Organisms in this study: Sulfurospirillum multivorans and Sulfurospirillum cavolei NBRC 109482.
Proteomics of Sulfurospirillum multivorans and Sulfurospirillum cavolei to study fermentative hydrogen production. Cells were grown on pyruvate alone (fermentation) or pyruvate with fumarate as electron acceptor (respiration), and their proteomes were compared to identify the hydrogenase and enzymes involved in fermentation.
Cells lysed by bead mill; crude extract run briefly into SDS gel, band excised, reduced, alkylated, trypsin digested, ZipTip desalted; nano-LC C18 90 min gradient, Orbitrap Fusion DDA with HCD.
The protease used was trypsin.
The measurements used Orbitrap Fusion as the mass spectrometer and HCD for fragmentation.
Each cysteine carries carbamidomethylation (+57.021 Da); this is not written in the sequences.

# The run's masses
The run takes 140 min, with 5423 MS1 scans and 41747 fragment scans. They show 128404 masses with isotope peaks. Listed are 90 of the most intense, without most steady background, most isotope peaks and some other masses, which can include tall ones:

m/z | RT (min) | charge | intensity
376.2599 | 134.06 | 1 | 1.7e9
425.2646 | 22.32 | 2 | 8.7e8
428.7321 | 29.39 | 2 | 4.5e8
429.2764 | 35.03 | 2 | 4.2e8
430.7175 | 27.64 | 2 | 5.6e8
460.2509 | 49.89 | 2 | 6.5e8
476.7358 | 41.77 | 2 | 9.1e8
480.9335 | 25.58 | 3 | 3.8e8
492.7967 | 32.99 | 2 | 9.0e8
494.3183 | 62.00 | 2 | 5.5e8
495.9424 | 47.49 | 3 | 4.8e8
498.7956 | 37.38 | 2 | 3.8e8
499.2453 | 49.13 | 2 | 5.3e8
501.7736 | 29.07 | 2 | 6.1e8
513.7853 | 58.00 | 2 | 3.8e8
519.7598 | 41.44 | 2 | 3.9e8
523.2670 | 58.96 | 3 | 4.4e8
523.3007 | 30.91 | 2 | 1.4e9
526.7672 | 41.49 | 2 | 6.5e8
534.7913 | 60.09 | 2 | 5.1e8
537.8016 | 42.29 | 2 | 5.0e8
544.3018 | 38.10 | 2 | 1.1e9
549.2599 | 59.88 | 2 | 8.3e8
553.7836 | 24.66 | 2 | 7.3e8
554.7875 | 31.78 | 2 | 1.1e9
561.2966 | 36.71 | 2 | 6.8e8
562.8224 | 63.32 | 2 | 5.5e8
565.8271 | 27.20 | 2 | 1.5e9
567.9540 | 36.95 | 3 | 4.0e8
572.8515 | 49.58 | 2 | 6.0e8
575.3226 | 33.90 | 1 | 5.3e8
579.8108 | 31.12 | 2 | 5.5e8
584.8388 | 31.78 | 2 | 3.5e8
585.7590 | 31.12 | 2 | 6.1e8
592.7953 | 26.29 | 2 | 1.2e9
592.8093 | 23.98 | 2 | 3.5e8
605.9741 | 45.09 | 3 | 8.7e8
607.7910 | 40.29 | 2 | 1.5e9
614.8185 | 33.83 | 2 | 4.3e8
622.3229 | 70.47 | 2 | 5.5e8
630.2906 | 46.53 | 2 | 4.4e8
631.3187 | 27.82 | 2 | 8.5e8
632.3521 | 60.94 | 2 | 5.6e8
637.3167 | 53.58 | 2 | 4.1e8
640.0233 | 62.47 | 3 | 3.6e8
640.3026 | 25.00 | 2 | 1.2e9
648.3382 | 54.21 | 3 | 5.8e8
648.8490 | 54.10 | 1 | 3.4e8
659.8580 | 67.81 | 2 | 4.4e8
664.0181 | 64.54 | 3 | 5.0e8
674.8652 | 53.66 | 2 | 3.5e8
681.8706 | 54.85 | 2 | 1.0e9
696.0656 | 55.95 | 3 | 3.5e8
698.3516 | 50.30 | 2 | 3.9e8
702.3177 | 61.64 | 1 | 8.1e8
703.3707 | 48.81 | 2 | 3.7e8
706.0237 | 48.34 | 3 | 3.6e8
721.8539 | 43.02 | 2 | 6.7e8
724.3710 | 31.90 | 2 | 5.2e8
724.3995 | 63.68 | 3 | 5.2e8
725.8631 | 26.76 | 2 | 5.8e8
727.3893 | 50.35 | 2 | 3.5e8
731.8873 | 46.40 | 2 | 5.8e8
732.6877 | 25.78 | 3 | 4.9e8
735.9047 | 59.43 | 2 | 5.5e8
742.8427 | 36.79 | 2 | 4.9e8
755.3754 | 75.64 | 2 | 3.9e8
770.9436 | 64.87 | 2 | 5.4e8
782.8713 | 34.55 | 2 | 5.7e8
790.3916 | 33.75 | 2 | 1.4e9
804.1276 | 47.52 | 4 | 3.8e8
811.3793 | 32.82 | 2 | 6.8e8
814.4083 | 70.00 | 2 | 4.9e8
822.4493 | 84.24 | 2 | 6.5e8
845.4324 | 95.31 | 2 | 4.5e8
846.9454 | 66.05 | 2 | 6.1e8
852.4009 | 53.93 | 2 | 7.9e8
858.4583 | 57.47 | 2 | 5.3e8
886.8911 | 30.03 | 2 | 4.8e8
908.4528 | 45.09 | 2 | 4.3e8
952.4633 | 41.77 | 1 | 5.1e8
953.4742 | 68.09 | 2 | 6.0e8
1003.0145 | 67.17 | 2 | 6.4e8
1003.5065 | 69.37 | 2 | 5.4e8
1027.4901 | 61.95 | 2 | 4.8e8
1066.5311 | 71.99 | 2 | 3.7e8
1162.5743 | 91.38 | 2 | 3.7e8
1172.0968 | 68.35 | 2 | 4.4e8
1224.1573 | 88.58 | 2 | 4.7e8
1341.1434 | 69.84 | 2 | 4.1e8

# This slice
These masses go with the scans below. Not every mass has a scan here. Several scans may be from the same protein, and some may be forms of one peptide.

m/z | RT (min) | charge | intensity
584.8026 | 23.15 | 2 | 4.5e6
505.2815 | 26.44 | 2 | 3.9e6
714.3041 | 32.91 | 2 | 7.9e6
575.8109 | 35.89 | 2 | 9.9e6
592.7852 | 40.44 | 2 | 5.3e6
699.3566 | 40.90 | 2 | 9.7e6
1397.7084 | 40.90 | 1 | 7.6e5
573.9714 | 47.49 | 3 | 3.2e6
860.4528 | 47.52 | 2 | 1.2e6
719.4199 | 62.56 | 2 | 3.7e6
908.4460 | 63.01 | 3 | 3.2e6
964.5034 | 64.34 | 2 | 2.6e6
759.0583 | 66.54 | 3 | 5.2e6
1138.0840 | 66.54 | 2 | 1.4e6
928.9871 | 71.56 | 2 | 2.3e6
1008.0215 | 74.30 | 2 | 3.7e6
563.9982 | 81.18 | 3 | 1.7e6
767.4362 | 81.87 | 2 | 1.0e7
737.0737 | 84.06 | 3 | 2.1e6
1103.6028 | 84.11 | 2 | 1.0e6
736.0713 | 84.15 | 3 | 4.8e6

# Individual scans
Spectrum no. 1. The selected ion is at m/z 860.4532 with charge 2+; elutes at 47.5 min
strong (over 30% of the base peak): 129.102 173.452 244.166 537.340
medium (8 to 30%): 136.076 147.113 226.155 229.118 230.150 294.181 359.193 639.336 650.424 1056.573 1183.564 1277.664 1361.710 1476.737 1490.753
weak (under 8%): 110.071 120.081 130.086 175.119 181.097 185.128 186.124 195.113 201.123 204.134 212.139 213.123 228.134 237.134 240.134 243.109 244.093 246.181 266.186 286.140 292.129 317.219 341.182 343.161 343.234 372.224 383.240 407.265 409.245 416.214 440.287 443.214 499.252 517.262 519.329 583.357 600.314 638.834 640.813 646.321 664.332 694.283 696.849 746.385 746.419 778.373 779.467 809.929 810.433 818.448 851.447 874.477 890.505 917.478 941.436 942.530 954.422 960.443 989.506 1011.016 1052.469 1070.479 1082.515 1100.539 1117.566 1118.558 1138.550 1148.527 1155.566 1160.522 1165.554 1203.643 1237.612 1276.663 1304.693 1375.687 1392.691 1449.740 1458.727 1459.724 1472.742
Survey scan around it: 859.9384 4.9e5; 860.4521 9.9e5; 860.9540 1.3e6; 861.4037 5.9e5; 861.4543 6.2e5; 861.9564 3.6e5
Peak annotations: y1+ +K at 147.113, y2+ +P at 244.166, y3+ +V at 343.234, y4+ +P at 440.287, y5+ +P at 537.340, y6+ +L at 650.424, y7+ +E at 779.467, y8+ +Y at 942.530, y9+ +N at 1056.573, y10+ +F at 1203.643, y11+ +T at 1304.693, y12+ +G at 1361.710, y13+ +E at 1490.753, y14++ +K at 809.929, b2+ +TK at 230.150, b3+ +E at 359.193, b4+ +G at 416.214, b5+ +T at 517.262, b6+ +F at 664.332, b7+ +N at 778.373, b8+ +Y at 941.436, b9+ +E at 1070.479, b10+ +L at 1183.564, b11++ +P at 640.813, b13+ +PV at 1476.737, y1-H2O+ at 129.102, y1-NH3+ at 130.086, y2-H2O+ at 226.155, y13-H2O+ at 1472.742, b2-H2O+ at 212.139, b2-NH3+ at 213.123, b3-H2O+ at 341.182, b5-H2O+ at 499.252, b6-H2O+ at 646.321, b9-H2O+ at 1052.469, b10-H2O+ at 1165.554, b13-H2O+ at 1458.727, a10+ at 1155.566, parent-H2O++ at 851.447, internal-PP at 195.113, internal-PPV at 294.181, internal-LPPV at 407.265, immonium F at 120.081, immonium Y at 136.076, y14++ isotope at 810.433
Possible peptides:
1. TKEGTFNYELPPVPK | 0.99

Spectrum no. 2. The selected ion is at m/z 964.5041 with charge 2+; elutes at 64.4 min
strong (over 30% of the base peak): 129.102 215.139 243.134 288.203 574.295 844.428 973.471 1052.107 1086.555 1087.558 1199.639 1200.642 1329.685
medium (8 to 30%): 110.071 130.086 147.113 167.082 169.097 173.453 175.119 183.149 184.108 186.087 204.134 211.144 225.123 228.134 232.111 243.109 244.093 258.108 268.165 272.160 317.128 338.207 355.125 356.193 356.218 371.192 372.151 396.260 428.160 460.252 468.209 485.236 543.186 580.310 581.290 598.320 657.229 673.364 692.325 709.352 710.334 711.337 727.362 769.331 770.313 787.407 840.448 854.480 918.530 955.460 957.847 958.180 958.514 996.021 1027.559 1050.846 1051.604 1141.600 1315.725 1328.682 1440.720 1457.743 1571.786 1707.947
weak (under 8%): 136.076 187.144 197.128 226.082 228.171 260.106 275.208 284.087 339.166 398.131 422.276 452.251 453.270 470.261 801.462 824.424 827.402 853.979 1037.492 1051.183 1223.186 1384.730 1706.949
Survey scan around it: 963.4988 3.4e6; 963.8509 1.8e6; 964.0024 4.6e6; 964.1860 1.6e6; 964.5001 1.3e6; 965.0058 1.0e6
Peak annotations: y1+ +R at 175.119, y2+ +L at 288.203, y4+ +GD at 460.252, y5+ +N at 574.295, y6+ +V at 673.364, y7+ +N at 787.407, y8+ +G at 844.428, y9+ +E at 973.471, y10+ +L at 1086.555, y11+ +L at 1199.639, y12+ +E at 1328.682, b2+ +EL at 243.134, b3+ +L at 356.218, b4+ +N at 470.261, b5+ +Q at 598.320, b6+ +E at 727.362, b7+ +L at 840.448, y8-NH3+ at 827.402, y9-H2O+ at 955.460, b2-H2O+ at 225.123, b3-H2O+ at 338.207, b4-H2O+ at 452.251, b5-H2O+ at 580.310, b5-NH3+ at 581.290, b6-H2O+ at 709.352, b6-NH3+ at 710.334, a2+ at 215.139, internal-LN at 228.134, internal-NQ at 243.109, internal-QE at 258.108, internal-LNQ at 356.193, internal-QEL at 371.192, internal-NQE at 372.151, internal-LNQE at 485.236, b6-NH3+ isotope at 711.337, y10+ isotope at 1087.558, y11+ isotope at 1200.642, y12+ isotope at 1329.685
Possible peptides:
1. ELLNQELLEGNVNGDLR at M+2 | 0.99

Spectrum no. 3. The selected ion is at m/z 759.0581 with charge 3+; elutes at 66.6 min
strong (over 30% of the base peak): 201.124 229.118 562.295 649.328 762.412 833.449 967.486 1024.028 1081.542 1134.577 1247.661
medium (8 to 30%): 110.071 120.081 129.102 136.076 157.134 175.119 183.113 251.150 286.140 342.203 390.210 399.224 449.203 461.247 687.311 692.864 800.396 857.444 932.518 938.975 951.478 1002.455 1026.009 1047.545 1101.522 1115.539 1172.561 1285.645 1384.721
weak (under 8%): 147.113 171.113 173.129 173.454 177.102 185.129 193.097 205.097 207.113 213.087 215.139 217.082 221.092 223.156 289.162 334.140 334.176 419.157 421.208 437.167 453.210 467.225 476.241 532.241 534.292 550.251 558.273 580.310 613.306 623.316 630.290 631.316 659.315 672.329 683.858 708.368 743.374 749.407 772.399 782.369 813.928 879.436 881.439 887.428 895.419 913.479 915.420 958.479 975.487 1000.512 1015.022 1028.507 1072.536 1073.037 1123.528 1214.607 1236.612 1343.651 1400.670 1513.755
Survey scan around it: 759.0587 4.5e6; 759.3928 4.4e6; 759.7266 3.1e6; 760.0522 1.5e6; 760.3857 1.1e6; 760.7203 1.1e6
Peak annotations: y1+ +R at 175.119, y2+ +N at 289.162, y3+ +T at 390.210, y4+ +A at 461.247, y7+ +LST at 762.412, y8+ +A at 833.449, y9+ +V at 932.518, y10+ +D at 1047.545, y11+ +S at 1134.577, y12+ +L at 1247.661, y13+ +H at 1384.721, y13++ at 692.864, y14++ +I at 749.407, y17++ +YSE at 938.975, y18++ +G at 967.486, y19++ +I at 1024.028, y20++ +D at 1081.542, b2+ +ID at 229.118, b3+ +I at 342.203, b4+ +G at 399.224, b9+ at 1028.507, b12+ +LSD at 1343.651, b12++ at 672.329, b14+ +VA at 1513.755, b15++ +L at 813.928, b16++ +S at 857.444, y13-H2O++ at 683.858, y18-H2O++ at 958.479, y19-H2O++ at 1015.022, y20-H2O++ at 1072.536, y20-NH3++ at 1073.037, a2+ at 201.124, a9+ at 1000.512, internal-AL-CO at 157.134, internal-IG at 171.113, internal-AL at 185.129, internal-GY-CO at 193.097, internal-SE at 217.082, internal-GY at 221.092, internal-IH-CO at 223.156, internal-IH at 251.150, internal-DIG at 286.140, internal-IGY at 334.176, internal-IGYS at 421.208, internal-GYSE at 437.167, internal-DIGY at 449.203, internal-HLSD at 453.210, internal-SEIH at 467.225, immonium H at 110.071, immonium Y at 136.076
Possible peptides:
1. IDIGYSEIHLSDVALSTATNR | 0.99

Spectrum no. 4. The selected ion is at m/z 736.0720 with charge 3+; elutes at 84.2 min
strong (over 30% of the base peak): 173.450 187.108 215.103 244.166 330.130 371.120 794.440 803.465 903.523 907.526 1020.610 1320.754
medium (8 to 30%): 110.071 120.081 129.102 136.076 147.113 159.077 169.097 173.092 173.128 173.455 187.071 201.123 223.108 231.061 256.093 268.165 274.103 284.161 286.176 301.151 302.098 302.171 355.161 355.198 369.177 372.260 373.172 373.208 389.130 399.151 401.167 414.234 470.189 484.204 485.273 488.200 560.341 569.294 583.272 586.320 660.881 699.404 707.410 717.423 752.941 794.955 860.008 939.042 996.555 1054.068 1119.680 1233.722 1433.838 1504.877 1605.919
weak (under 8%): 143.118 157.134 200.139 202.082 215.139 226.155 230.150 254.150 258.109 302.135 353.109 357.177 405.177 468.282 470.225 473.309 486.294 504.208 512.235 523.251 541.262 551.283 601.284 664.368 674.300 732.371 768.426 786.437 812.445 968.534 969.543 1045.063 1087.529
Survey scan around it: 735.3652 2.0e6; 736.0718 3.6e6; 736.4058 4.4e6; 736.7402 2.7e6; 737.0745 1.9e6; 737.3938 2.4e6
Peak annotations: y1+ +K at 147.113, y2+ +P at 244.166, y3+ +K at 372.260, y4+ +T at 473.309, y5+ +S at 560.341, y6+ +F at 707.410, y7+ +S at 794.440, y8+ +L at 907.526, y9+ +I at 1020.610, y10+ +V at 1119.680, y11+ +N at 1233.722, y12+ +S at 1320.754, y12++ at 660.881, y13+ +L at 1433.838, y13++ at 717.423, y14+ +A at 1504.877, y14++ at 752.941, y15+ +T at 1605.919, y15++ at 803.465, y16++ +I at 860.008, y17++ +S at 903.523, y18++ +A at 939.042, y19++ +D at 996.555, y20++ +D at 1054.068, b2+ +VD at 215.103, b3+ +D at 330.130, b4+ +A at 401.167, b5+ +S at 488.200, b6+ +I at 601.284, b11+ at 1087.529, y1-H2O+ at 129.102, y2-H2O+ at 226.155, y15-NH3++ at 794.955, y20-H2O++ at 1045.063, b5-H2O+ at 470.189, b6-H2O+ at 583.272, a2+ at 187.108, a3+ at 302.135, a4+ at 373.172, internal-AS at 159.077, internal-TA at 173.092, internal-SI-CO at 173.128, internal-DA at 187.071, internal-SI at 201.123, internal-SN at 202.082, internal-IT at 215.139, internal-TK at 230.150, internal-DD at 231.061, internal-DAS-H2O at 256.093, internal-ITA-H2O at 268.165, internal-DAS at 274.103, internal-SIT-H2O at 284.161, internal-ITA at 286.176, internal-SNV at 301.151, internal-DDA at 302.098, internal-SIT at 302.171, internal-ASIT at 373.208, internal-DDAS at 389.130, internal-LSNV at 414.234, immonium F at 120.081
Possible peptides:
1. VDDASITALSNVILSFSTKPK | 0.99

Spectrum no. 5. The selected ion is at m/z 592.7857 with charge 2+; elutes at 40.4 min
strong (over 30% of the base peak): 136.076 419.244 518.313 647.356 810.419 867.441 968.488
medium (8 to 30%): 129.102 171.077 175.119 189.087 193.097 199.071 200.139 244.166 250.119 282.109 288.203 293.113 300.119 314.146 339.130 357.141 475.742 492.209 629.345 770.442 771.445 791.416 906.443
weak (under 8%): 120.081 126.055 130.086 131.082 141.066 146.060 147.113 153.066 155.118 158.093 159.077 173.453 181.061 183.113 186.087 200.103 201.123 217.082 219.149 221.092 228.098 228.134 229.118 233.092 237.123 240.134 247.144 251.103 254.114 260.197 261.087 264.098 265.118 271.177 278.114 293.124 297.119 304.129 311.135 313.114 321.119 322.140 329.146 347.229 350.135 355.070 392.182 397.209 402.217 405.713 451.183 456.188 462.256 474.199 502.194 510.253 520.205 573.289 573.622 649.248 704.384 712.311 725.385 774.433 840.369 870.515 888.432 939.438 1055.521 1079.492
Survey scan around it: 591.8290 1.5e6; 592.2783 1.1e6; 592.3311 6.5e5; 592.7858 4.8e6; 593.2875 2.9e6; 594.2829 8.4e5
Peak annotations: y1+ +R at 175.119, y2+ +I at 288.203, y3+ +M at 419.244, y4+ +V at 518.313, y5+ +E at 647.356, y6+ +Y at 810.419, y6++ at 405.713, y7+ +G at 867.441, y8+ +T at 968.488, y9+ +S at 1055.521, b2+ +ES at 217.082, y1-NH3+ at 158.093, y2-NH3+ at 271.177, y3-NH3+ at 402.217, y5-H2O+ at 629.345, y8-H2O++ at 475.742, b2-H2O+ at 199.071, b3-H2O+ at 300.119, b4-H2O+ at 357.141, b5-H2O+ at 520.205, b6-H2O+ at 649.248, a2+ at 189.087, internal-TG-CO at 131.082, internal-TG-H2O at 141.066, internal-TG at 159.077, internal-GY-CO at 193.097, internal-EV-CO at 201.123, internal-GY at 221.092, internal-EV at 229.118, internal-YE-CO at 265.118, internal-YE at 293.113, internal-TGY-H2O at 304.129, internal-TGY at 322.140, internal-GYE at 350.135, internal-YEV at 392.182, internal-TGYE at 451.183, immonium Y at 136.076
Possible peptides:
1. ESTGYEVMIR | 0.99

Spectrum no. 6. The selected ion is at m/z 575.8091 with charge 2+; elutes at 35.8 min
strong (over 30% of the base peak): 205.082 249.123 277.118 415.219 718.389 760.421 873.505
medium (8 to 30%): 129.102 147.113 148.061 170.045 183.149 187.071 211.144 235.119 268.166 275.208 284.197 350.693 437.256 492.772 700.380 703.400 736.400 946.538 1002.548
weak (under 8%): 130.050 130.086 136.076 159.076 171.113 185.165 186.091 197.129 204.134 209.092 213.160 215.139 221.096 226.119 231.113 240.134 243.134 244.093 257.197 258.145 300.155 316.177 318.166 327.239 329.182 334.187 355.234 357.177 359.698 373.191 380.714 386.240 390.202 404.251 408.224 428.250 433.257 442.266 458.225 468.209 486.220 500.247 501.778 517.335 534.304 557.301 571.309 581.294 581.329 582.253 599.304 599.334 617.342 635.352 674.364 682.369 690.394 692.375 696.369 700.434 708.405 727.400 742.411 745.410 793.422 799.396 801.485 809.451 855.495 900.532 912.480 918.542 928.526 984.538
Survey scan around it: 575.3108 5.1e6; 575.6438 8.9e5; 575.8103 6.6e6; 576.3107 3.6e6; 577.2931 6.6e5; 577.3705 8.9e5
Peak annotations: y1+ +E at 148.061, y2+ +G at 205.082, y3+ +L at 318.166, y4+ +P at 415.219, b2+ +HP at 235.119, b3+ +V at 334.187, b4+ +V at 433.257, b5+ +T at 534.304, b6+ +T at 635.352, b7+ +T at 736.400, b9+ +PL at 946.538, y1-H2O+ at 130.050, y2-H2O+ at 187.071, y3-H2O+ at 300.155, y6-H2O+ at 599.304, b3-H2O+ at 316.177, b6-H2O+ at 617.342, b7-H2O+ at 718.389, b7-H2O++ at 359.698, b8-H2O++ at 408.224, b9-H2O+ at 928.526, a7+ at 708.405, a9+ at 918.542, internal-PLG at 268.166
Possible peptides:
1. HPVVTTTPLGE | 0.99
Apparently also in the isolation window: FELGEGLEKK, 2+, precursor 575.31. Ions: y1+ at 147.113, y2+ at 275.208, b2+ at 277.118, b3+ at 390.202, y3+ at 404.251, y4+ at 517.335, y6+ at 703.400, y7+ at 760.421, y8+ at 873.505, y9+ at 1002.548

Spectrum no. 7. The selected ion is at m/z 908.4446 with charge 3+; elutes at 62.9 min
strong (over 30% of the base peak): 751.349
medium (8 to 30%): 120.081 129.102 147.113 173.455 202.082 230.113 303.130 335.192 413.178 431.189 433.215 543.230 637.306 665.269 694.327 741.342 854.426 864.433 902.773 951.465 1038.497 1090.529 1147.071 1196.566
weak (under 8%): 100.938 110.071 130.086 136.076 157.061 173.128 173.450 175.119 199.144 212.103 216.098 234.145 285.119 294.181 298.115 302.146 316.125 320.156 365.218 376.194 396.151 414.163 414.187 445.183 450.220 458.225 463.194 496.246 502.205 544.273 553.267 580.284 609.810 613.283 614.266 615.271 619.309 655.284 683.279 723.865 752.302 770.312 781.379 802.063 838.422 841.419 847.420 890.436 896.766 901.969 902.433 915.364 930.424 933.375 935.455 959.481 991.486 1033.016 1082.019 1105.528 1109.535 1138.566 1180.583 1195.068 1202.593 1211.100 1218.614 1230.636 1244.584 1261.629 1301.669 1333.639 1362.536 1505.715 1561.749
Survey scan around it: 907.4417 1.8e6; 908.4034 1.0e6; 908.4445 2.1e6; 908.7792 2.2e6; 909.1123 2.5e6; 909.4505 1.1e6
Peak annotations: y1+ +K at 147.113, y2+ +S at 234.145, y3+ +T at 335.192, y4+ +D at 450.220, y5+ +Y at 613.283, y6+ +Q at 741.342, y7+ +I at 854.426, y8+ +H at 991.486, y8++ at 496.246, y9+ +N at 1105.528, y9++ at 553.267, y10+ +I at 1218.614, y10++ at 609.810, y11+ +D at 1333.639, y12++ +L at 723.865, y13+ +D at 1561.749, y13++ at 781.379, y15++ +KI at 901.969, y16++ +D at 959.481, y17++ +F at 1033.016, y18++ +D at 1090.529, y19++ +I at 1147.071, y20++ +Q at 1211.100, y21++ +T at 1261.629, y21+++ at 841.419, b2+ +SN at 202.082, b3+ +T at 303.130, b4+ +Q at 431.189, b5+ +I at 544.273, b13+ at 1505.715, b16++ +INH at 935.455, b20++ at 1195.068, y1-H2O+ at 129.102, y1-NH3+ at 130.086, y18-NH3++ at 1082.019, y19-NH3++ at 1138.566, y20-NH3++ at 1202.593, b3-H2O+ at 285.119, b4-H2O+ at 413.178, b4-NH3+ at 414.163, parent-H2O+++ at 902.433, parent-NH3+++ at 902.773, internal-TQ-H2O at 212.103, internal-NT at 216.098, internal-TQ at 230.113, internal-TQID at 458.225, immonium H at 110.071, immonium F at 120.081, immonium Y at 136.076
Possible peptides:
1. SNTQIDFDKIDLDINHIQYDTSK | 0.99

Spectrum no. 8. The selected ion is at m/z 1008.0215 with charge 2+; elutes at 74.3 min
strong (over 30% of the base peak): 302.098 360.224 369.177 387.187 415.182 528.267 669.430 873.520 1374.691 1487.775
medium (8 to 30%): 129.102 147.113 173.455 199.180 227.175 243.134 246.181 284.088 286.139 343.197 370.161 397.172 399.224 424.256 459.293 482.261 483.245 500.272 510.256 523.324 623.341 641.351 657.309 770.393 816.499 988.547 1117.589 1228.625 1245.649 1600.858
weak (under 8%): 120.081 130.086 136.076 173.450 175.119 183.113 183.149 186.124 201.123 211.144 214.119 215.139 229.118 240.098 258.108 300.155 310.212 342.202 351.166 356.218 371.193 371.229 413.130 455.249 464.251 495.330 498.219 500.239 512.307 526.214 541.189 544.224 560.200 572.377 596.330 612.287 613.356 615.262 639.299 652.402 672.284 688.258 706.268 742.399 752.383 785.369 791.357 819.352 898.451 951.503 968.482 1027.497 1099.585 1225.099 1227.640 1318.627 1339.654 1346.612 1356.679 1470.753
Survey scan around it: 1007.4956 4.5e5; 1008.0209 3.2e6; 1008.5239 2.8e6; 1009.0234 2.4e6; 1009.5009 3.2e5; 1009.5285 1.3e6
Peak annotations: y1+ +K at 147.113, y2+ +V at 246.181, y3+ +N at 360.224, y4+ +V at 459.293, y5+ +L at 572.377, y6+ +P at 669.430, y7+ +F at 816.499, y8+ +G at 873.520, y9+ +D at 988.547, y10+ +E at 1117.589, y11+ +Q at 1245.649, y12+ +E at 1374.691, y13+ +L at 1487.775, y14+ +I at 1600.858, b3+ +EGD at 302.098, b4+ +I at 415.182, b5+ +I at 528.267, b6+ +L at 641.351, b7+ +E at 770.393, b8+ +Q at 898.451, b9+ +E at 1027.497, b12+ +DGF at 1346.612, y1-H2O+ at 129.102, y1-NH3+ at 130.086, y3-NH3+ at 343.197, y6-NH3+ at 652.402, y10-H2O+ at 1099.585, y11-H2O+ at 1227.640, y11-NH3+ at 1228.625, y12-H2O+ at 1356.679, y13-NH3+ at 1470.753, b3-H2O+ at 284.088, b4-H2O+ at 397.172, b5-H2O+ at 510.256, b6-H2O+ at 623.341, b7-H2O+ at 752.383, a4+ at 387.187, a5+ at 500.272, a6+ at 613.356, a7+ at 742.399, internal-PL-CO at 183.149, internal-VN-CO at 186.124, internal-II-CO at 199.180, internal-DI-CO at 201.123, internal-PL at 211.144, internal-VN at 214.119, internal-LE-CO at 215.139, internal-II at 227.175, internal-DI at 229.118, internal-EQ-H2O at 240.098, internal-LE at 243.134, internal-EQ at 258.108, internal-GDI at 286.139, internal-PLV at 310.212, internal-DII at 342.202, internal-ILE at 356.218, internal-LEQ at 371.193, internal-GDII at 399.224, internal-PLVN at 424.256, internal-LEQE at 500.239, internal-PLVNV at 523.324, immonium F at 120.081
Possible peptides:
1. EGDIILEQEDGFPLVNVK | 0.99

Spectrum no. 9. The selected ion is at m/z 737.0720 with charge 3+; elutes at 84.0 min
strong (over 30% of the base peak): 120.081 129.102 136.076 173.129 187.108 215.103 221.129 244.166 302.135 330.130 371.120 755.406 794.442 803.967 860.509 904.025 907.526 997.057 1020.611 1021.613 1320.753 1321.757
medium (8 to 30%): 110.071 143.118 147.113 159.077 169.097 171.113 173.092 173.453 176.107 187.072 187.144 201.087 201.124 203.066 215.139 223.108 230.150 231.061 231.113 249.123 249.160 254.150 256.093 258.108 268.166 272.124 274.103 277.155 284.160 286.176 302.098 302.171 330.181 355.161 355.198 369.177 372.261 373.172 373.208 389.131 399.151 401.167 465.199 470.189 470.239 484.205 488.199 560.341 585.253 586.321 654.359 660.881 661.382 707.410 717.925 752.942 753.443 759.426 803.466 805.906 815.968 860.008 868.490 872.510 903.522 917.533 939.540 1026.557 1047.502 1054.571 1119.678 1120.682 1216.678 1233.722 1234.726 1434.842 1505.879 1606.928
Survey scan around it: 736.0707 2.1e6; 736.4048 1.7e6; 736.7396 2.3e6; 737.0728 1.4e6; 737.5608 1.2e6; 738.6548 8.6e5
Peak annotations: y1+ +K at 147.113, y2+ +P at 244.166, y3+ +K at 372.261, y5+ +ST at 560.341, y6+ +F at 707.410, y7+ +S at 794.442, y8+ +L at 907.526, y9+ +I at 1020.611, y10+ +V at 1119.678, y11+ +N at 1233.722, y12+ +S at 1320.753, y12++ at 660.881, y14++ +AL at 752.942, y15++ +T at 803.466, y16++ +I at 860.008, y17++ +S at 903.522, b2+ +VD at 215.103, b3+ +D at 330.130, b4+ +A at 401.167, b5+ +S at 488.199, y1-H2O+ at 129.102, b5-H2O+ at 470.189, a2+ at 187.108, a3+ at 302.135, a4+ at 373.172, internal-DAS-H2O at 256.093, internal-ITA-H2O at 268.166, internal-DAS at 274.103, internal-SIT-H2O at 284.160, internal-ITA at 286.176, internal-DDA at 302.098, internal-SIT at 302.171, internal-ASIT at 373.208, internal-DDAS at 389.131, immonium F at 120.081, y12++ isotope at 661.382, y14++ isotope at 753.443, y15++ isotope at 803.967, y16++ isotope at 860.509, y17++ isotope at 904.025, y9+ isotope at 1021.613, y10+ isotope at 1120.682, y11+ isotope at 1234.726, y12+ isotope at 1321.757
Possible peptides:
1. VDDASITALSNVILSFSTKPK at M+3 | 0.95

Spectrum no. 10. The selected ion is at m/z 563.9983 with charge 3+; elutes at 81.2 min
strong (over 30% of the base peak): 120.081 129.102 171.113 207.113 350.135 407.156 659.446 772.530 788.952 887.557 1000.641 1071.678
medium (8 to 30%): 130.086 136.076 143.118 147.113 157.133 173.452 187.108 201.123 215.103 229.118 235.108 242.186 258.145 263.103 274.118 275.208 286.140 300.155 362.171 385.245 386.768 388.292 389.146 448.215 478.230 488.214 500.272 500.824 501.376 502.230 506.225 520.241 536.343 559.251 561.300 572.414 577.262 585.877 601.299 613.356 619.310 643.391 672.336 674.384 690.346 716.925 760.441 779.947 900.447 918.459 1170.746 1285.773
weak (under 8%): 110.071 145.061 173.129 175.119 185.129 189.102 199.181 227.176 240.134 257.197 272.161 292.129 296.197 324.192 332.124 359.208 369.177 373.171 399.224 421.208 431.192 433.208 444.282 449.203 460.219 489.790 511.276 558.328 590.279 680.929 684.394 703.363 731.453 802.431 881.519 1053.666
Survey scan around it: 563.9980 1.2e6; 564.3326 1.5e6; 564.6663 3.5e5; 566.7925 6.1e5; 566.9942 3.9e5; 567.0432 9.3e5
Peak annotations: y1+ +K at 147.113, y2+ +K at 275.208, y3+ +L at 388.292, y4+ +L at 501.376, y5+ +A at 572.414, y6+ +S at 659.446, y7+ +L at 772.530, y7++ at 386.768, y8+ +D at 887.557, y8++ at 444.282, y9+ +L at 1000.641, y9++ at 500.824, y10+ +A at 1071.678, y10++ at 536.343, y11+ +V at 1170.746, y11++ at 585.877, y12+ +D at 1285.773, y12++ at 643.391, y13++ +F at 716.925, y14++ +S at 760.441, y15++ +G at 788.952, b2+ +LG at 171.113, b3+ +S at 258.145, b5+ +FD at 520.241, b6+ +V at 619.310, b7+ +A at 690.346, b9+ +LD at 918.459, y1-H2O+ at 129.102, y1-NH3+ at 130.086, y2-H2O+ at 257.197, y10-H2O+ at 1053.666, y15-H2O++ at 779.947, b3-H2O+ at 240.134, b5-H2O+ at 502.230, b6-H2O+ at 601.299, b7-H2O+ at 672.336, b9-H2O+ at 900.447, a2+ at 143.118, parent-NH3+++ at 558.328, internal-GS at 145.061, internal-AL-CO at 157.133, internal-LS-CO at 173.129, internal-AL at 185.129, internal-DV-CO at 187.108, internal-LL-CO at 199.181, internal-LS at 201.123, internal-SF-CO at 207.113, internal-DV at 215.103, internal-LL at 227.176, internal-LD at 229.118, internal-SF at 235.108, internal-LK at 242.186, internal-FD at 263.103, internal-LSA at 272.161, internal-GSF-H2O at 274.118, internal-DVA at 286.140, internal-GSF at 292.129, internal-ALD at 300.155, internal-SFD-H2O at 332.124, internal-SFD at 350.135, internal-FDV at 362.171, internal-LSAL at 385.245, internal-DVAL at 399.224, internal-GSFD at 407.156, internal-FDVA at 433.208, internal-SFDV at 449.203, immonium F at 120.081
Possible peptides:
1. LGSFDVALDLSALLKK | 0.99

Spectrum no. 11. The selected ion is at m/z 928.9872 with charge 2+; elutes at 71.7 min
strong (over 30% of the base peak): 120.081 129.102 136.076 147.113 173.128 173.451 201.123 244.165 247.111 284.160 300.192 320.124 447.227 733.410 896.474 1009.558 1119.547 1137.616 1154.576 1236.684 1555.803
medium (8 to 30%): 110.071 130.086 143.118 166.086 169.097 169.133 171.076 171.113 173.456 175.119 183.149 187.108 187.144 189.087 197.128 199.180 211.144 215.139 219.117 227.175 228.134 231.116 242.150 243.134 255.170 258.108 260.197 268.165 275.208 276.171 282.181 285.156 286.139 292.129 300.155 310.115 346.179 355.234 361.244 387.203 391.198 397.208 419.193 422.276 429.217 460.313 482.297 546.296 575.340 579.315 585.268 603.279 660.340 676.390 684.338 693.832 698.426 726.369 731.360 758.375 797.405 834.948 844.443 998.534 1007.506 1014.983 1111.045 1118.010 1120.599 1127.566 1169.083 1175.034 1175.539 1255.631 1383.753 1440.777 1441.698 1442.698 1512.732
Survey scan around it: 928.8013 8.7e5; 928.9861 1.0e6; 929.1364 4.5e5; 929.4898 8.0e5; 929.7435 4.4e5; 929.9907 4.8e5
Peak annotations: y1+ +K at 147.113, y2+ +L at 260.197, y3+ +T at 361.244, y4+ +V at 460.313, y5+ +D at 575.340, y6+ +T at 676.390, y7+ +G at 733.410, y8+ +Y at 896.474, y9+ +L at 1009.558, y10+ +Q at 1137.616, y11+ +V at 1236.684, y12+ +F at 1383.753, y13+ +G at 1440.777, y14+ +N[Deamidated] at 1555.803, y15++ +L at 834.948, b2+ +ST at 189.087, y1-H2O+ at 129.102, y1-NH3+ at 130.086, y10-NH3+ at 1120.599, b2-H2O+ at 171.076, b3-H2O+ at 284.160, b6-H2O+ at 603.279, internal-LN[Deamidated]G at 286.139, internal-N[Deamidated]GF at 320.124, internal-N[Deamidated]GFV at 419.193, immonium F at 120.081, immonium Y at 136.076
Possible peptides:
1. STLN[Deamidated]GFVQLYGTDVTLK | 0.90

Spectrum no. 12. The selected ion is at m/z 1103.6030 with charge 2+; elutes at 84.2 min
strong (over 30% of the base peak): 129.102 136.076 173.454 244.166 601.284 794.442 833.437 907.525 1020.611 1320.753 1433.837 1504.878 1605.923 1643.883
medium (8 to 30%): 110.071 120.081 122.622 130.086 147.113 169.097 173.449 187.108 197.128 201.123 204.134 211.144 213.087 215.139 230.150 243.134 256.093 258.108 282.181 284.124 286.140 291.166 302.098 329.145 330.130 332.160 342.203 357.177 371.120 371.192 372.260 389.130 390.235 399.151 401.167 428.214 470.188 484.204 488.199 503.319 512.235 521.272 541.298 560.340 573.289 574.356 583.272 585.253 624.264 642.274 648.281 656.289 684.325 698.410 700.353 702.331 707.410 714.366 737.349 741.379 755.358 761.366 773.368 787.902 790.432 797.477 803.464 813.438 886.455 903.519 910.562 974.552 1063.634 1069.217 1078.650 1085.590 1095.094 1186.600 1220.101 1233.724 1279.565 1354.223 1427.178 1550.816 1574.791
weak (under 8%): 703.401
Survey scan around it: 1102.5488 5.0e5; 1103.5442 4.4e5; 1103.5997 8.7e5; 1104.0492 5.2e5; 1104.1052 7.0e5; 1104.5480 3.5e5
The same neutral mass as scan 4, in a different charge state and at about the same time. Shared peaks include scan 4's y9+, y11+, y12+, y13+, y14+, y15+, y15++ and y17++.
Peak annotations: y1+ +K at 147.113, y2+ +P at 244.166, y3+ +K at 372.260, y5+ +ST at 560.340, y6+ +F at 707.410, y7+ +S at 794.442, y8+ +L at 907.525, y9+ +I at 1020.611, y11+ +NV at 1233.724, y12+ +S at 1320.753, y13+ +L at 1433.837, y14+ +A at 1504.878, y15+ +T at 1605.923, y15++ at 803.464, y17++ +SI at 903.519, b3+ +VDD at 330.130, b4+ +A at 401.167, b5+ +S at 488.199, b6+ +I at 601.284, b7+ +T at 702.331, b8+ +A at 773.368, b9+ +L at 886.455, b12+ +SNV at 1186.600, y1-H2O+ at 129.102, y1-NH3+ at 130.086, b5-H2O+ at 470.188, b6-H2O+ at 583.272, b7-H2O+ at 684.325, b8-H2O+ at 755.358, a2+ at 187.108, a6+ at 573.289, parent-NH3++ at 1095.094, internal-DDA at 302.098, internal-DDAS at 389.130, immonium F at 120.081
Possible peptides:
1. VDDASITALSNVILSFSTKPK | 0.99

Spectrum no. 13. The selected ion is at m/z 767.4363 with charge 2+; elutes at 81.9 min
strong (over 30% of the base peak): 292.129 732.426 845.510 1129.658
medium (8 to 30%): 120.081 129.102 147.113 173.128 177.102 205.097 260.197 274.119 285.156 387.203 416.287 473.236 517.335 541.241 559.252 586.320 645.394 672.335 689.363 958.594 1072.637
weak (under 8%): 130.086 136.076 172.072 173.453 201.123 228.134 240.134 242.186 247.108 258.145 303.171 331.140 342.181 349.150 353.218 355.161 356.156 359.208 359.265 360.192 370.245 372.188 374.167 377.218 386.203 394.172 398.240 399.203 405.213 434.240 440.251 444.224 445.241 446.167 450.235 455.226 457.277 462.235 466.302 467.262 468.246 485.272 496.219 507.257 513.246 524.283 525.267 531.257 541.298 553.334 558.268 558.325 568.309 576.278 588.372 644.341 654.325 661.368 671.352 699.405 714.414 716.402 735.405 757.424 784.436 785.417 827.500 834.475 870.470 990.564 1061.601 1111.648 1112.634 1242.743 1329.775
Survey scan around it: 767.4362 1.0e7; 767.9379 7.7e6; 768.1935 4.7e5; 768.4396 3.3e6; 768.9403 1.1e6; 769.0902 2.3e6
Peak annotations: y1+ +K at 147.113, y2+ +L at 260.197, y3+ +V at 359.265, y4+ +G at 416.287, y5+ +T at 517.335, y6+ +A at 588.372, y7+ +G at 645.394, y8+ +S at 732.426, y9+ +I at 845.510, y10+ +L at 958.594, y11+ +N at 1072.637, y12+ +G at 1129.658, y13+ +L at 1242.743, y14+ +S at 1329.775, b2+ +GF at 205.097, b3+ +S at 292.129, b4+ +L at 405.213, b5+ +G at 462.235, b6+ +N at 576.278, b7+ +L at 689.363, y1-H2O+ at 129.102, y1-NH3+ at 130.086, y2-H2O+ at 242.186, y8-H2O+ at 714.414, y9-H2O+ at 827.500, y12-H2O+ at 1111.648, y12-NH3+ at 1112.634, b3-H2O+ at 274.119, b4-H2O+ at 387.203, b5-H2O+ at 444.224, b6-H2O+ at 558.268, b6-NH3+ at 559.252, b7-H2O+ at 671.352, b7-NH3+ at 672.335, b8-H2O+ at 784.436, b8-NH3+ at 785.417, a2+ at 177.102, a4+ at 377.218, a5+ at 434.240, a7+ at 661.368, internal-GN at 172.072, internal-SL-CO at 173.128, internal-SL at 201.123, internal-NL at 228.134, internal-SLG-H2O at 240.134, internal-SLG at 258.145, internal-LGN at 285.156, internal-SLGN at 372.188, internal-LGNL at 398.240, immonium F at 120.081
Possible peptides:
1. GFSLGNLISGATGVLK | 0.99

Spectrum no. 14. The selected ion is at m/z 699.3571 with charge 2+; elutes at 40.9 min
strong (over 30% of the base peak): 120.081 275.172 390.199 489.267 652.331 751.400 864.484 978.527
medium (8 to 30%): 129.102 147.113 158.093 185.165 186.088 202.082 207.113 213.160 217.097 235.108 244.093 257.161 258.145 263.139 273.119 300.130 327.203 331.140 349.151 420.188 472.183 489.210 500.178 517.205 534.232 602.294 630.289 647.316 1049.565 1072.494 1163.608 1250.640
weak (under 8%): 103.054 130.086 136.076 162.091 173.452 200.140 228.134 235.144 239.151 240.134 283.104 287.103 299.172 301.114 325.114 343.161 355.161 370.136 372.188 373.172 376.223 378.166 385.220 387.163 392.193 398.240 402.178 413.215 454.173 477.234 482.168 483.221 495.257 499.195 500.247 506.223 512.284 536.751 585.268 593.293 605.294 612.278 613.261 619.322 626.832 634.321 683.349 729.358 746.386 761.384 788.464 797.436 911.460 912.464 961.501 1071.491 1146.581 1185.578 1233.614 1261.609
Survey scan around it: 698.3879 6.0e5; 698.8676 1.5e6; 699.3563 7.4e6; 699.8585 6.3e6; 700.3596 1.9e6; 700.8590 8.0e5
Peak annotations: y1+ +K at 147.113, y2+ +Q at 275.172, y3+ +D at 390.199, y4+ +V at 489.267, y5+ +Y at 652.331, y6+ +V at 751.400, y7+ +I at 864.484, y8+ +N at 978.527, y9+ +A at 1049.565, y10+ +N at 1163.608, y11+ +S at 1250.640, b2+ +FS at 235.108, b3+ +N at 349.151, b4+ +A at 420.188, b5+ +N at 534.232, b6+ +I at 647.316, b7+ +V at 746.386, y1-H2O+ at 129.102, y1-NH3+ at 130.086, y2-H2O+ at 257.161, y2-NH3+ at 258.145, y3-H2O+ at 372.188, y3-NH3+ at 373.172, y5-H2O+ at 634.321, y8-NH3+ at 961.501, y10-NH3+ at 1146.581, b2-H2O+ at 217.097, b3-H2O+ at 331.140, b4-H2O+ at 402.178, b5-NH3+ at 517.205, b6-NH3+ at 630.289, b7-NH3+ at 729.358, a2+ at 207.113, a4+ at 392.193, a6+ at 619.322, internal-NA-CO at 158.093, internal-IV-CO at 185.165, internal-NA at 186.088, internal-NI-CO at 200.140, internal-SN at 202.082, internal-IV at 213.160, internal-NI at 228.134, internal-VY-CO at 235.144, internal-DQ at 244.093, internal-VY at 263.139, internal-SNA at 273.119, internal-ANI at 299.172, internal-NAN at 300.130, internal-NIV at 327.203, internal-VDQ at 343.161, internal-IVY at 376.223, internal-YVD at 378.166, internal-SNAN at 387.163, internal-ANIV at 398.240, internal-NANI at 413.215, internal-VYVD at 477.234, internal-YVDQ at 506.223, immonium F at 120.081, immonium Y at 136.076
Possible peptides:
1. FSNANIVYVDQK | 0.99

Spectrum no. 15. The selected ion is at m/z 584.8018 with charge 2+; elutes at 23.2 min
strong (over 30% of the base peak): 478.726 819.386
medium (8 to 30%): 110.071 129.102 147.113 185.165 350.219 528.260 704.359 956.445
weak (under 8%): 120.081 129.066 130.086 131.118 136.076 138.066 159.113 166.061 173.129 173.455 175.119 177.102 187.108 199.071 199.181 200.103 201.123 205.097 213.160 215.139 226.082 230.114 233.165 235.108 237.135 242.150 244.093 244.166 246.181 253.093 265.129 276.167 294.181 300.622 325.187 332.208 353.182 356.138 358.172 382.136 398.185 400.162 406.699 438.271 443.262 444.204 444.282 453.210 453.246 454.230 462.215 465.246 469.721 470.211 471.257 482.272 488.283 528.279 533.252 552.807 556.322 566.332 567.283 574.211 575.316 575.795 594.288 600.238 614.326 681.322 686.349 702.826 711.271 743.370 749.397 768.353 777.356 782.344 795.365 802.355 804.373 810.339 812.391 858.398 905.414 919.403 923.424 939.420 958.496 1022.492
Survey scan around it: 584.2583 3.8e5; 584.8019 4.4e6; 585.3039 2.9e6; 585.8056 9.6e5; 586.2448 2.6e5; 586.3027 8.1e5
Peak annotations: none made
Possible peptides: none found

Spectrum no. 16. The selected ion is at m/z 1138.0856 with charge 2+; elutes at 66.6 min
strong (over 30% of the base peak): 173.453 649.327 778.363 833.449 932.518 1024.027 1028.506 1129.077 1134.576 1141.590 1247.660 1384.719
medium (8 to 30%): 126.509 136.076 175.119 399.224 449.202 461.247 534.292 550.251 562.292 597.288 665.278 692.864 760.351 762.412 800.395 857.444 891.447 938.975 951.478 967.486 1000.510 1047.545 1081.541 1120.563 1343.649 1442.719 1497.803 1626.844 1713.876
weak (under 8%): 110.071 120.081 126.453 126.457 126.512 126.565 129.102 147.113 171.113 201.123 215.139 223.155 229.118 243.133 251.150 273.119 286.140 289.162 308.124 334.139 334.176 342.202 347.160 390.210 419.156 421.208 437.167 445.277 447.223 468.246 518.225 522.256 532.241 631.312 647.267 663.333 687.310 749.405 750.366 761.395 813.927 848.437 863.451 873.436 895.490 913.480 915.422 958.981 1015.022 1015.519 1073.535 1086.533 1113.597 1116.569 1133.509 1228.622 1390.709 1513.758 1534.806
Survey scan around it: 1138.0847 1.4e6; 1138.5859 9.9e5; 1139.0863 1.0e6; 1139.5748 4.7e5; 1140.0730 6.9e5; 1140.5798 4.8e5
Same neutral mass as scan 3, in a different charge state and at about the same time. Recurring here: that scan's y12+, y13+, y13++, y14++, y17++, y18++, y19++ and y20++.
Peak annotations: y1+ +R at 175.119, y2+ +N at 289.162, y3+ +T at 390.210, y4+ +A at 461.247, y7+ +LST at 762.412, y8+ +A at 833.449, y9+ +V at 932.518, y10+ +D at 1047.545, y11+ +S at 1134.576, y12+ +L at 1247.660, y13+ +H at 1384.719, y13++ at 692.864, y14+ +I at 1497.803, y14++ at 749.405, y17++ +YSE at 938.975, y18++ +G at 967.486, y19++ +I at 1024.027, y20++ +D at 1081.541, b2+ +ID at 229.118, b3+ +I at 342.202, b4+ +G at 399.224, b5+ +Y at 562.292, b6+ +S at 649.327, b7+ +E at 778.363, b8+ +I at 891.447, b9+ +H at 1028.506, b10+ +L at 1141.590, b11+ +S at 1228.622, b12+ +D at 1343.649, b13+ +V at 1442.719, b14+ +A at 1513.758, b15+ +L at 1626.844, b15++ at 813.927, b16+ +S at 1713.876, b16++ at 857.444, y11-H2O+ at 1116.569, y18-NH3++ at 958.981, y19-H2O++ at 1015.022, y19-NH3++ at 1015.519, b6-H2O+ at 631.312, b7-H2O+ at 760.351, b8-H2O+ at 873.436, b16-H2O++ at 848.437, a2+ at 201.123, a5+ at 534.292, a7+ at 750.366, a8+ at 863.451, a9+ at 1000.510, a10+ at 1113.597, parent-H2O++ at 1129.077, internal-IG at 171.113, internal-EI-CO at 215.139, internal-IH-CO at 223.155, internal-EI at 243.133, internal-IH at 251.150, internal-DIG at 286.140, internal-GYS at 308.124, internal-IGY at 334.176, internal-IGYS at 421.208, internal-GYSE at 437.167, internal-DIGY at 449.202, immonium H at 110.071, immonium Y at 136.076
Possible peptides:
1. IDIGYSEIHLSDVALSTATNR | 0.99

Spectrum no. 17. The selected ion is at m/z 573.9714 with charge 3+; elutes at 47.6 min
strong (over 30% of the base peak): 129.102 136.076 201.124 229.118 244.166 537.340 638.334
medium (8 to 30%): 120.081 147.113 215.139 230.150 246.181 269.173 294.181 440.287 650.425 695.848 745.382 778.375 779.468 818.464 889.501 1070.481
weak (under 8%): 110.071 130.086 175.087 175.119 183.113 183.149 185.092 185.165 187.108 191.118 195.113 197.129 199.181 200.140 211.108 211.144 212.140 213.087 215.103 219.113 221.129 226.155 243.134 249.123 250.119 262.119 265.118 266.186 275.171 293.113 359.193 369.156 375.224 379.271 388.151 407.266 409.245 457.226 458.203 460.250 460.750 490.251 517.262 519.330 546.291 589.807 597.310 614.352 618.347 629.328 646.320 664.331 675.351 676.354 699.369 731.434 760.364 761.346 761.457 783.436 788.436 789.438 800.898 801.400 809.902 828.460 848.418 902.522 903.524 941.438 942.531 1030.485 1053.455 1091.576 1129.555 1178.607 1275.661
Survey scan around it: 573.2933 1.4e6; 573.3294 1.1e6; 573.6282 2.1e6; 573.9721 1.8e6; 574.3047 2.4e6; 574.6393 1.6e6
The same neutral mass as scan 1, in a different charge state and at about the same time. The peaks in common include scan 1's b9+, y1+, y2+, y4+, y5+, y6+, y7+ and y8+.
Peak annotations: y1+ +K at 147.113, y2+ +P at 244.166, y4+ +PV at 440.287, y5+ +P at 537.340, y5++ at 269.173, y6+ +L at 650.425, y7+ +E at 779.468, y8+ +Y at 942.531, b2+ +TK at 230.150, b3+ +E at 359.193, b5+ +GT at 517.262, b6+ +F at 664.331, b7+ +N at 778.375, b8+ +Y at 941.438, b9+ +E at 1070.481, y1-H2O+ at 129.102, y1-NH3+ at 130.086, y2-H2O+ at 226.155, y7-H2O+ at 761.457, b2-H2O+ at 212.140, b6-H2O+ at 646.320, b7-H2O+ at 760.364, b7-NH3+ at 761.346, b9-NH3+ at 1053.455, internal-LP-CO at 183.149, internal-PP at 195.113, internal-PV at 197.129, internal-LP at 211.144, internal-EL-CO at 215.139, internal-TF-CO at 221.129, internal-EL at 243.134, internal-TF at 249.123, internal-FN at 262.119, internal-YE-CO at 265.118, internal-YE at 293.113, internal-PPV at 294.181, internal-LPPV at 407.266, immonium F at 120.081, immonium Y at 136.076
Possible peptides:
1. TKEGTFNYELPPVPK | 0.99

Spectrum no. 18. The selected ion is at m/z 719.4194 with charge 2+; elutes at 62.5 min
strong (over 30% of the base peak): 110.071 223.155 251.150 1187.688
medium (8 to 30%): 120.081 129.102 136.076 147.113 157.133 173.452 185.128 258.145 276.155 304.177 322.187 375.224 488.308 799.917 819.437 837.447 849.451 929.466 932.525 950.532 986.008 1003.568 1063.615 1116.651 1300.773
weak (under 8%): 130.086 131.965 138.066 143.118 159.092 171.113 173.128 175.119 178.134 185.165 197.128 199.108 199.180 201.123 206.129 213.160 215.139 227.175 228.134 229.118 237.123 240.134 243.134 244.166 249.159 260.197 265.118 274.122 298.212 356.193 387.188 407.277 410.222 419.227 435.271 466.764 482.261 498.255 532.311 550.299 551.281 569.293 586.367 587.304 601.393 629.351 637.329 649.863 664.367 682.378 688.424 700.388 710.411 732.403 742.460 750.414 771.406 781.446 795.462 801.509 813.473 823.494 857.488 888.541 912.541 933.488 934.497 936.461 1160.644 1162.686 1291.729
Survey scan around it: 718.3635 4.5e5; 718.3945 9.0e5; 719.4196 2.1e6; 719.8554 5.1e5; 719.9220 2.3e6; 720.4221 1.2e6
Peak annotations: y1+ +K at 147.113, y2+ +E at 276.155, y3+ +V at 375.224, y4+ +L at 488.308, y5+ +L at 601.393, y6+ +S at 688.424, y7+ +L at 801.509, y8+ +S at 888.541, y9+ +D at 1003.568, y10+ +I at 1116.651, y11+ +A at 1187.688, y12+ +I at 1300.773, b2+ +HI at 251.150, b3+ +A at 322.187, b4+ +I at 435.271, b5+ +D at 550.299, b6+ +S at 637.329, b7+ +L at 750.414, b8+ +S at 837.447, b8++ at 419.227, b9+ +L at 950.532, b10+ +L at 1063.615, b10++ at 532.311, b11+ +V at 1162.686, b12+ +E at 1291.729, y1-H2O+ at 129.102, y1-NH3+ at 130.086, y2-H2O+ at 258.145, b3-H2O+ at 304.177, b7-H2O+ at 732.403, b8-H2O+ at 819.437, b8-H2O++ at 410.222, b9-H2O+ at 932.525, b9-H2O++ at 466.764, a2+ at 223.155, a4+ at 407.277, parent-H2O++ at 710.411, internal-IA-CO at 157.133, internal-SL-CO at 173.128, internal-IA at 185.128, internal-LV-CO at 185.165, internal-LL-CO at 199.180, internal-SL at 201.123, internal-LV at 213.160, internal-LL at 227.175, internal-ID at 229.118, internal-IAI at 298.212, internal-AIDS at 387.188, immonium H at 110.071
Possible peptides:
1. HIAIDSLSLLVEK | 0.99

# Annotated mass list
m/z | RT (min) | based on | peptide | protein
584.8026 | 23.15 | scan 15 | unknown | -
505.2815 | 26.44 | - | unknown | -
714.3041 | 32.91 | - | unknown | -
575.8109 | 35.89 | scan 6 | HPVVTTTPLGE | AsmA domain-containing protein (A0AA86AMX2)
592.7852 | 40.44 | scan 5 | ESTGYEVMIR | AsmA domain-containing protein (A0AA86AMX2)
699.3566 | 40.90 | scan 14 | FSNANIVYVDQK | AsmA domain-containing protein (A0AA86AMX2)
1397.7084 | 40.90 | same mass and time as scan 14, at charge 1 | FSNANIVYVDQK | AsmA domain-containing protein (A0AA86AMX2)
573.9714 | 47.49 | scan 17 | TKEGTFNYELPPVPK | AsmA domain-containing protein (A0AA86AMX2)
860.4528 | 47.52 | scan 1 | TKEGTFNYELPPVPK | AsmA domain-containing protein (A0AA86AMX2)
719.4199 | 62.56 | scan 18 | HIAIDSLSLLVEK | AsmA domain-containing protein (A0AA86AMX2)
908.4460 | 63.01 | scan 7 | SNTQIDFDKIDLDINHIQYDTSK | AsmA domain-containing protein (A0AA86AMX2)
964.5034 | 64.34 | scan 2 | ELLNQELLEGNVNGDLR at M+2 | AsmA domain-containing protein (A0AA86AMX2)
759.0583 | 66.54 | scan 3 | IDIGYSEIHLSDVALSTATNR | AsmA domain-containing protein (A0AA86AMX2)
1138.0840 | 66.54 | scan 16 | IDIGYSEIHLSDVALSTATNR | AsmA domain-containing protein (A0AA86AMX2)
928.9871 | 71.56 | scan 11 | STLN[Deamidated]GFVQLYGTDVTLK | AsmA domain-containing protein (A0AA86AMX2)
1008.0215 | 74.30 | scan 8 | EGDIILEQEDGFPLVNVK | AsmA domain-containing protein (A0AA86AMX2)
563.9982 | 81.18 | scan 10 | LGSFDVALDLSALLKK | AsmA domain-containing protein (A0AA86AMX2)
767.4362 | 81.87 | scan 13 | GFSLGNLISGATGVLK | AsmA domain-containing protein (A0AA86AMX2)
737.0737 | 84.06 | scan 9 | VDDASITALSNVILSFSTKPK at M+3 | AsmA domain-containing protein (A0AA86AMX2)
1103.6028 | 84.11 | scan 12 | VDDASITALSNVILSFSTKPK | AsmA domain-containing protein (A0AA86AMX2)
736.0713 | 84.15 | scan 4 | VDDASITALSNVILSFSTKPK | AsmA domain-containing protein (A0AA86AMX2)

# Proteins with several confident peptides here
- Scans 1, 2, 3, 4, 5, 6, 7, 8, 9, 10, 11, 12, 13, 14, 16, 17 and 18: 13 peptides of AsmA domain-containing protein (SMUL_2441, A0AA86AMX2). These scans cover residues 42-51, 84-99, 105-132, 140-157, 161-195, 279-295, 308-324, 343-358, 371-391, 436-456 and 479-489 of its 489 residues.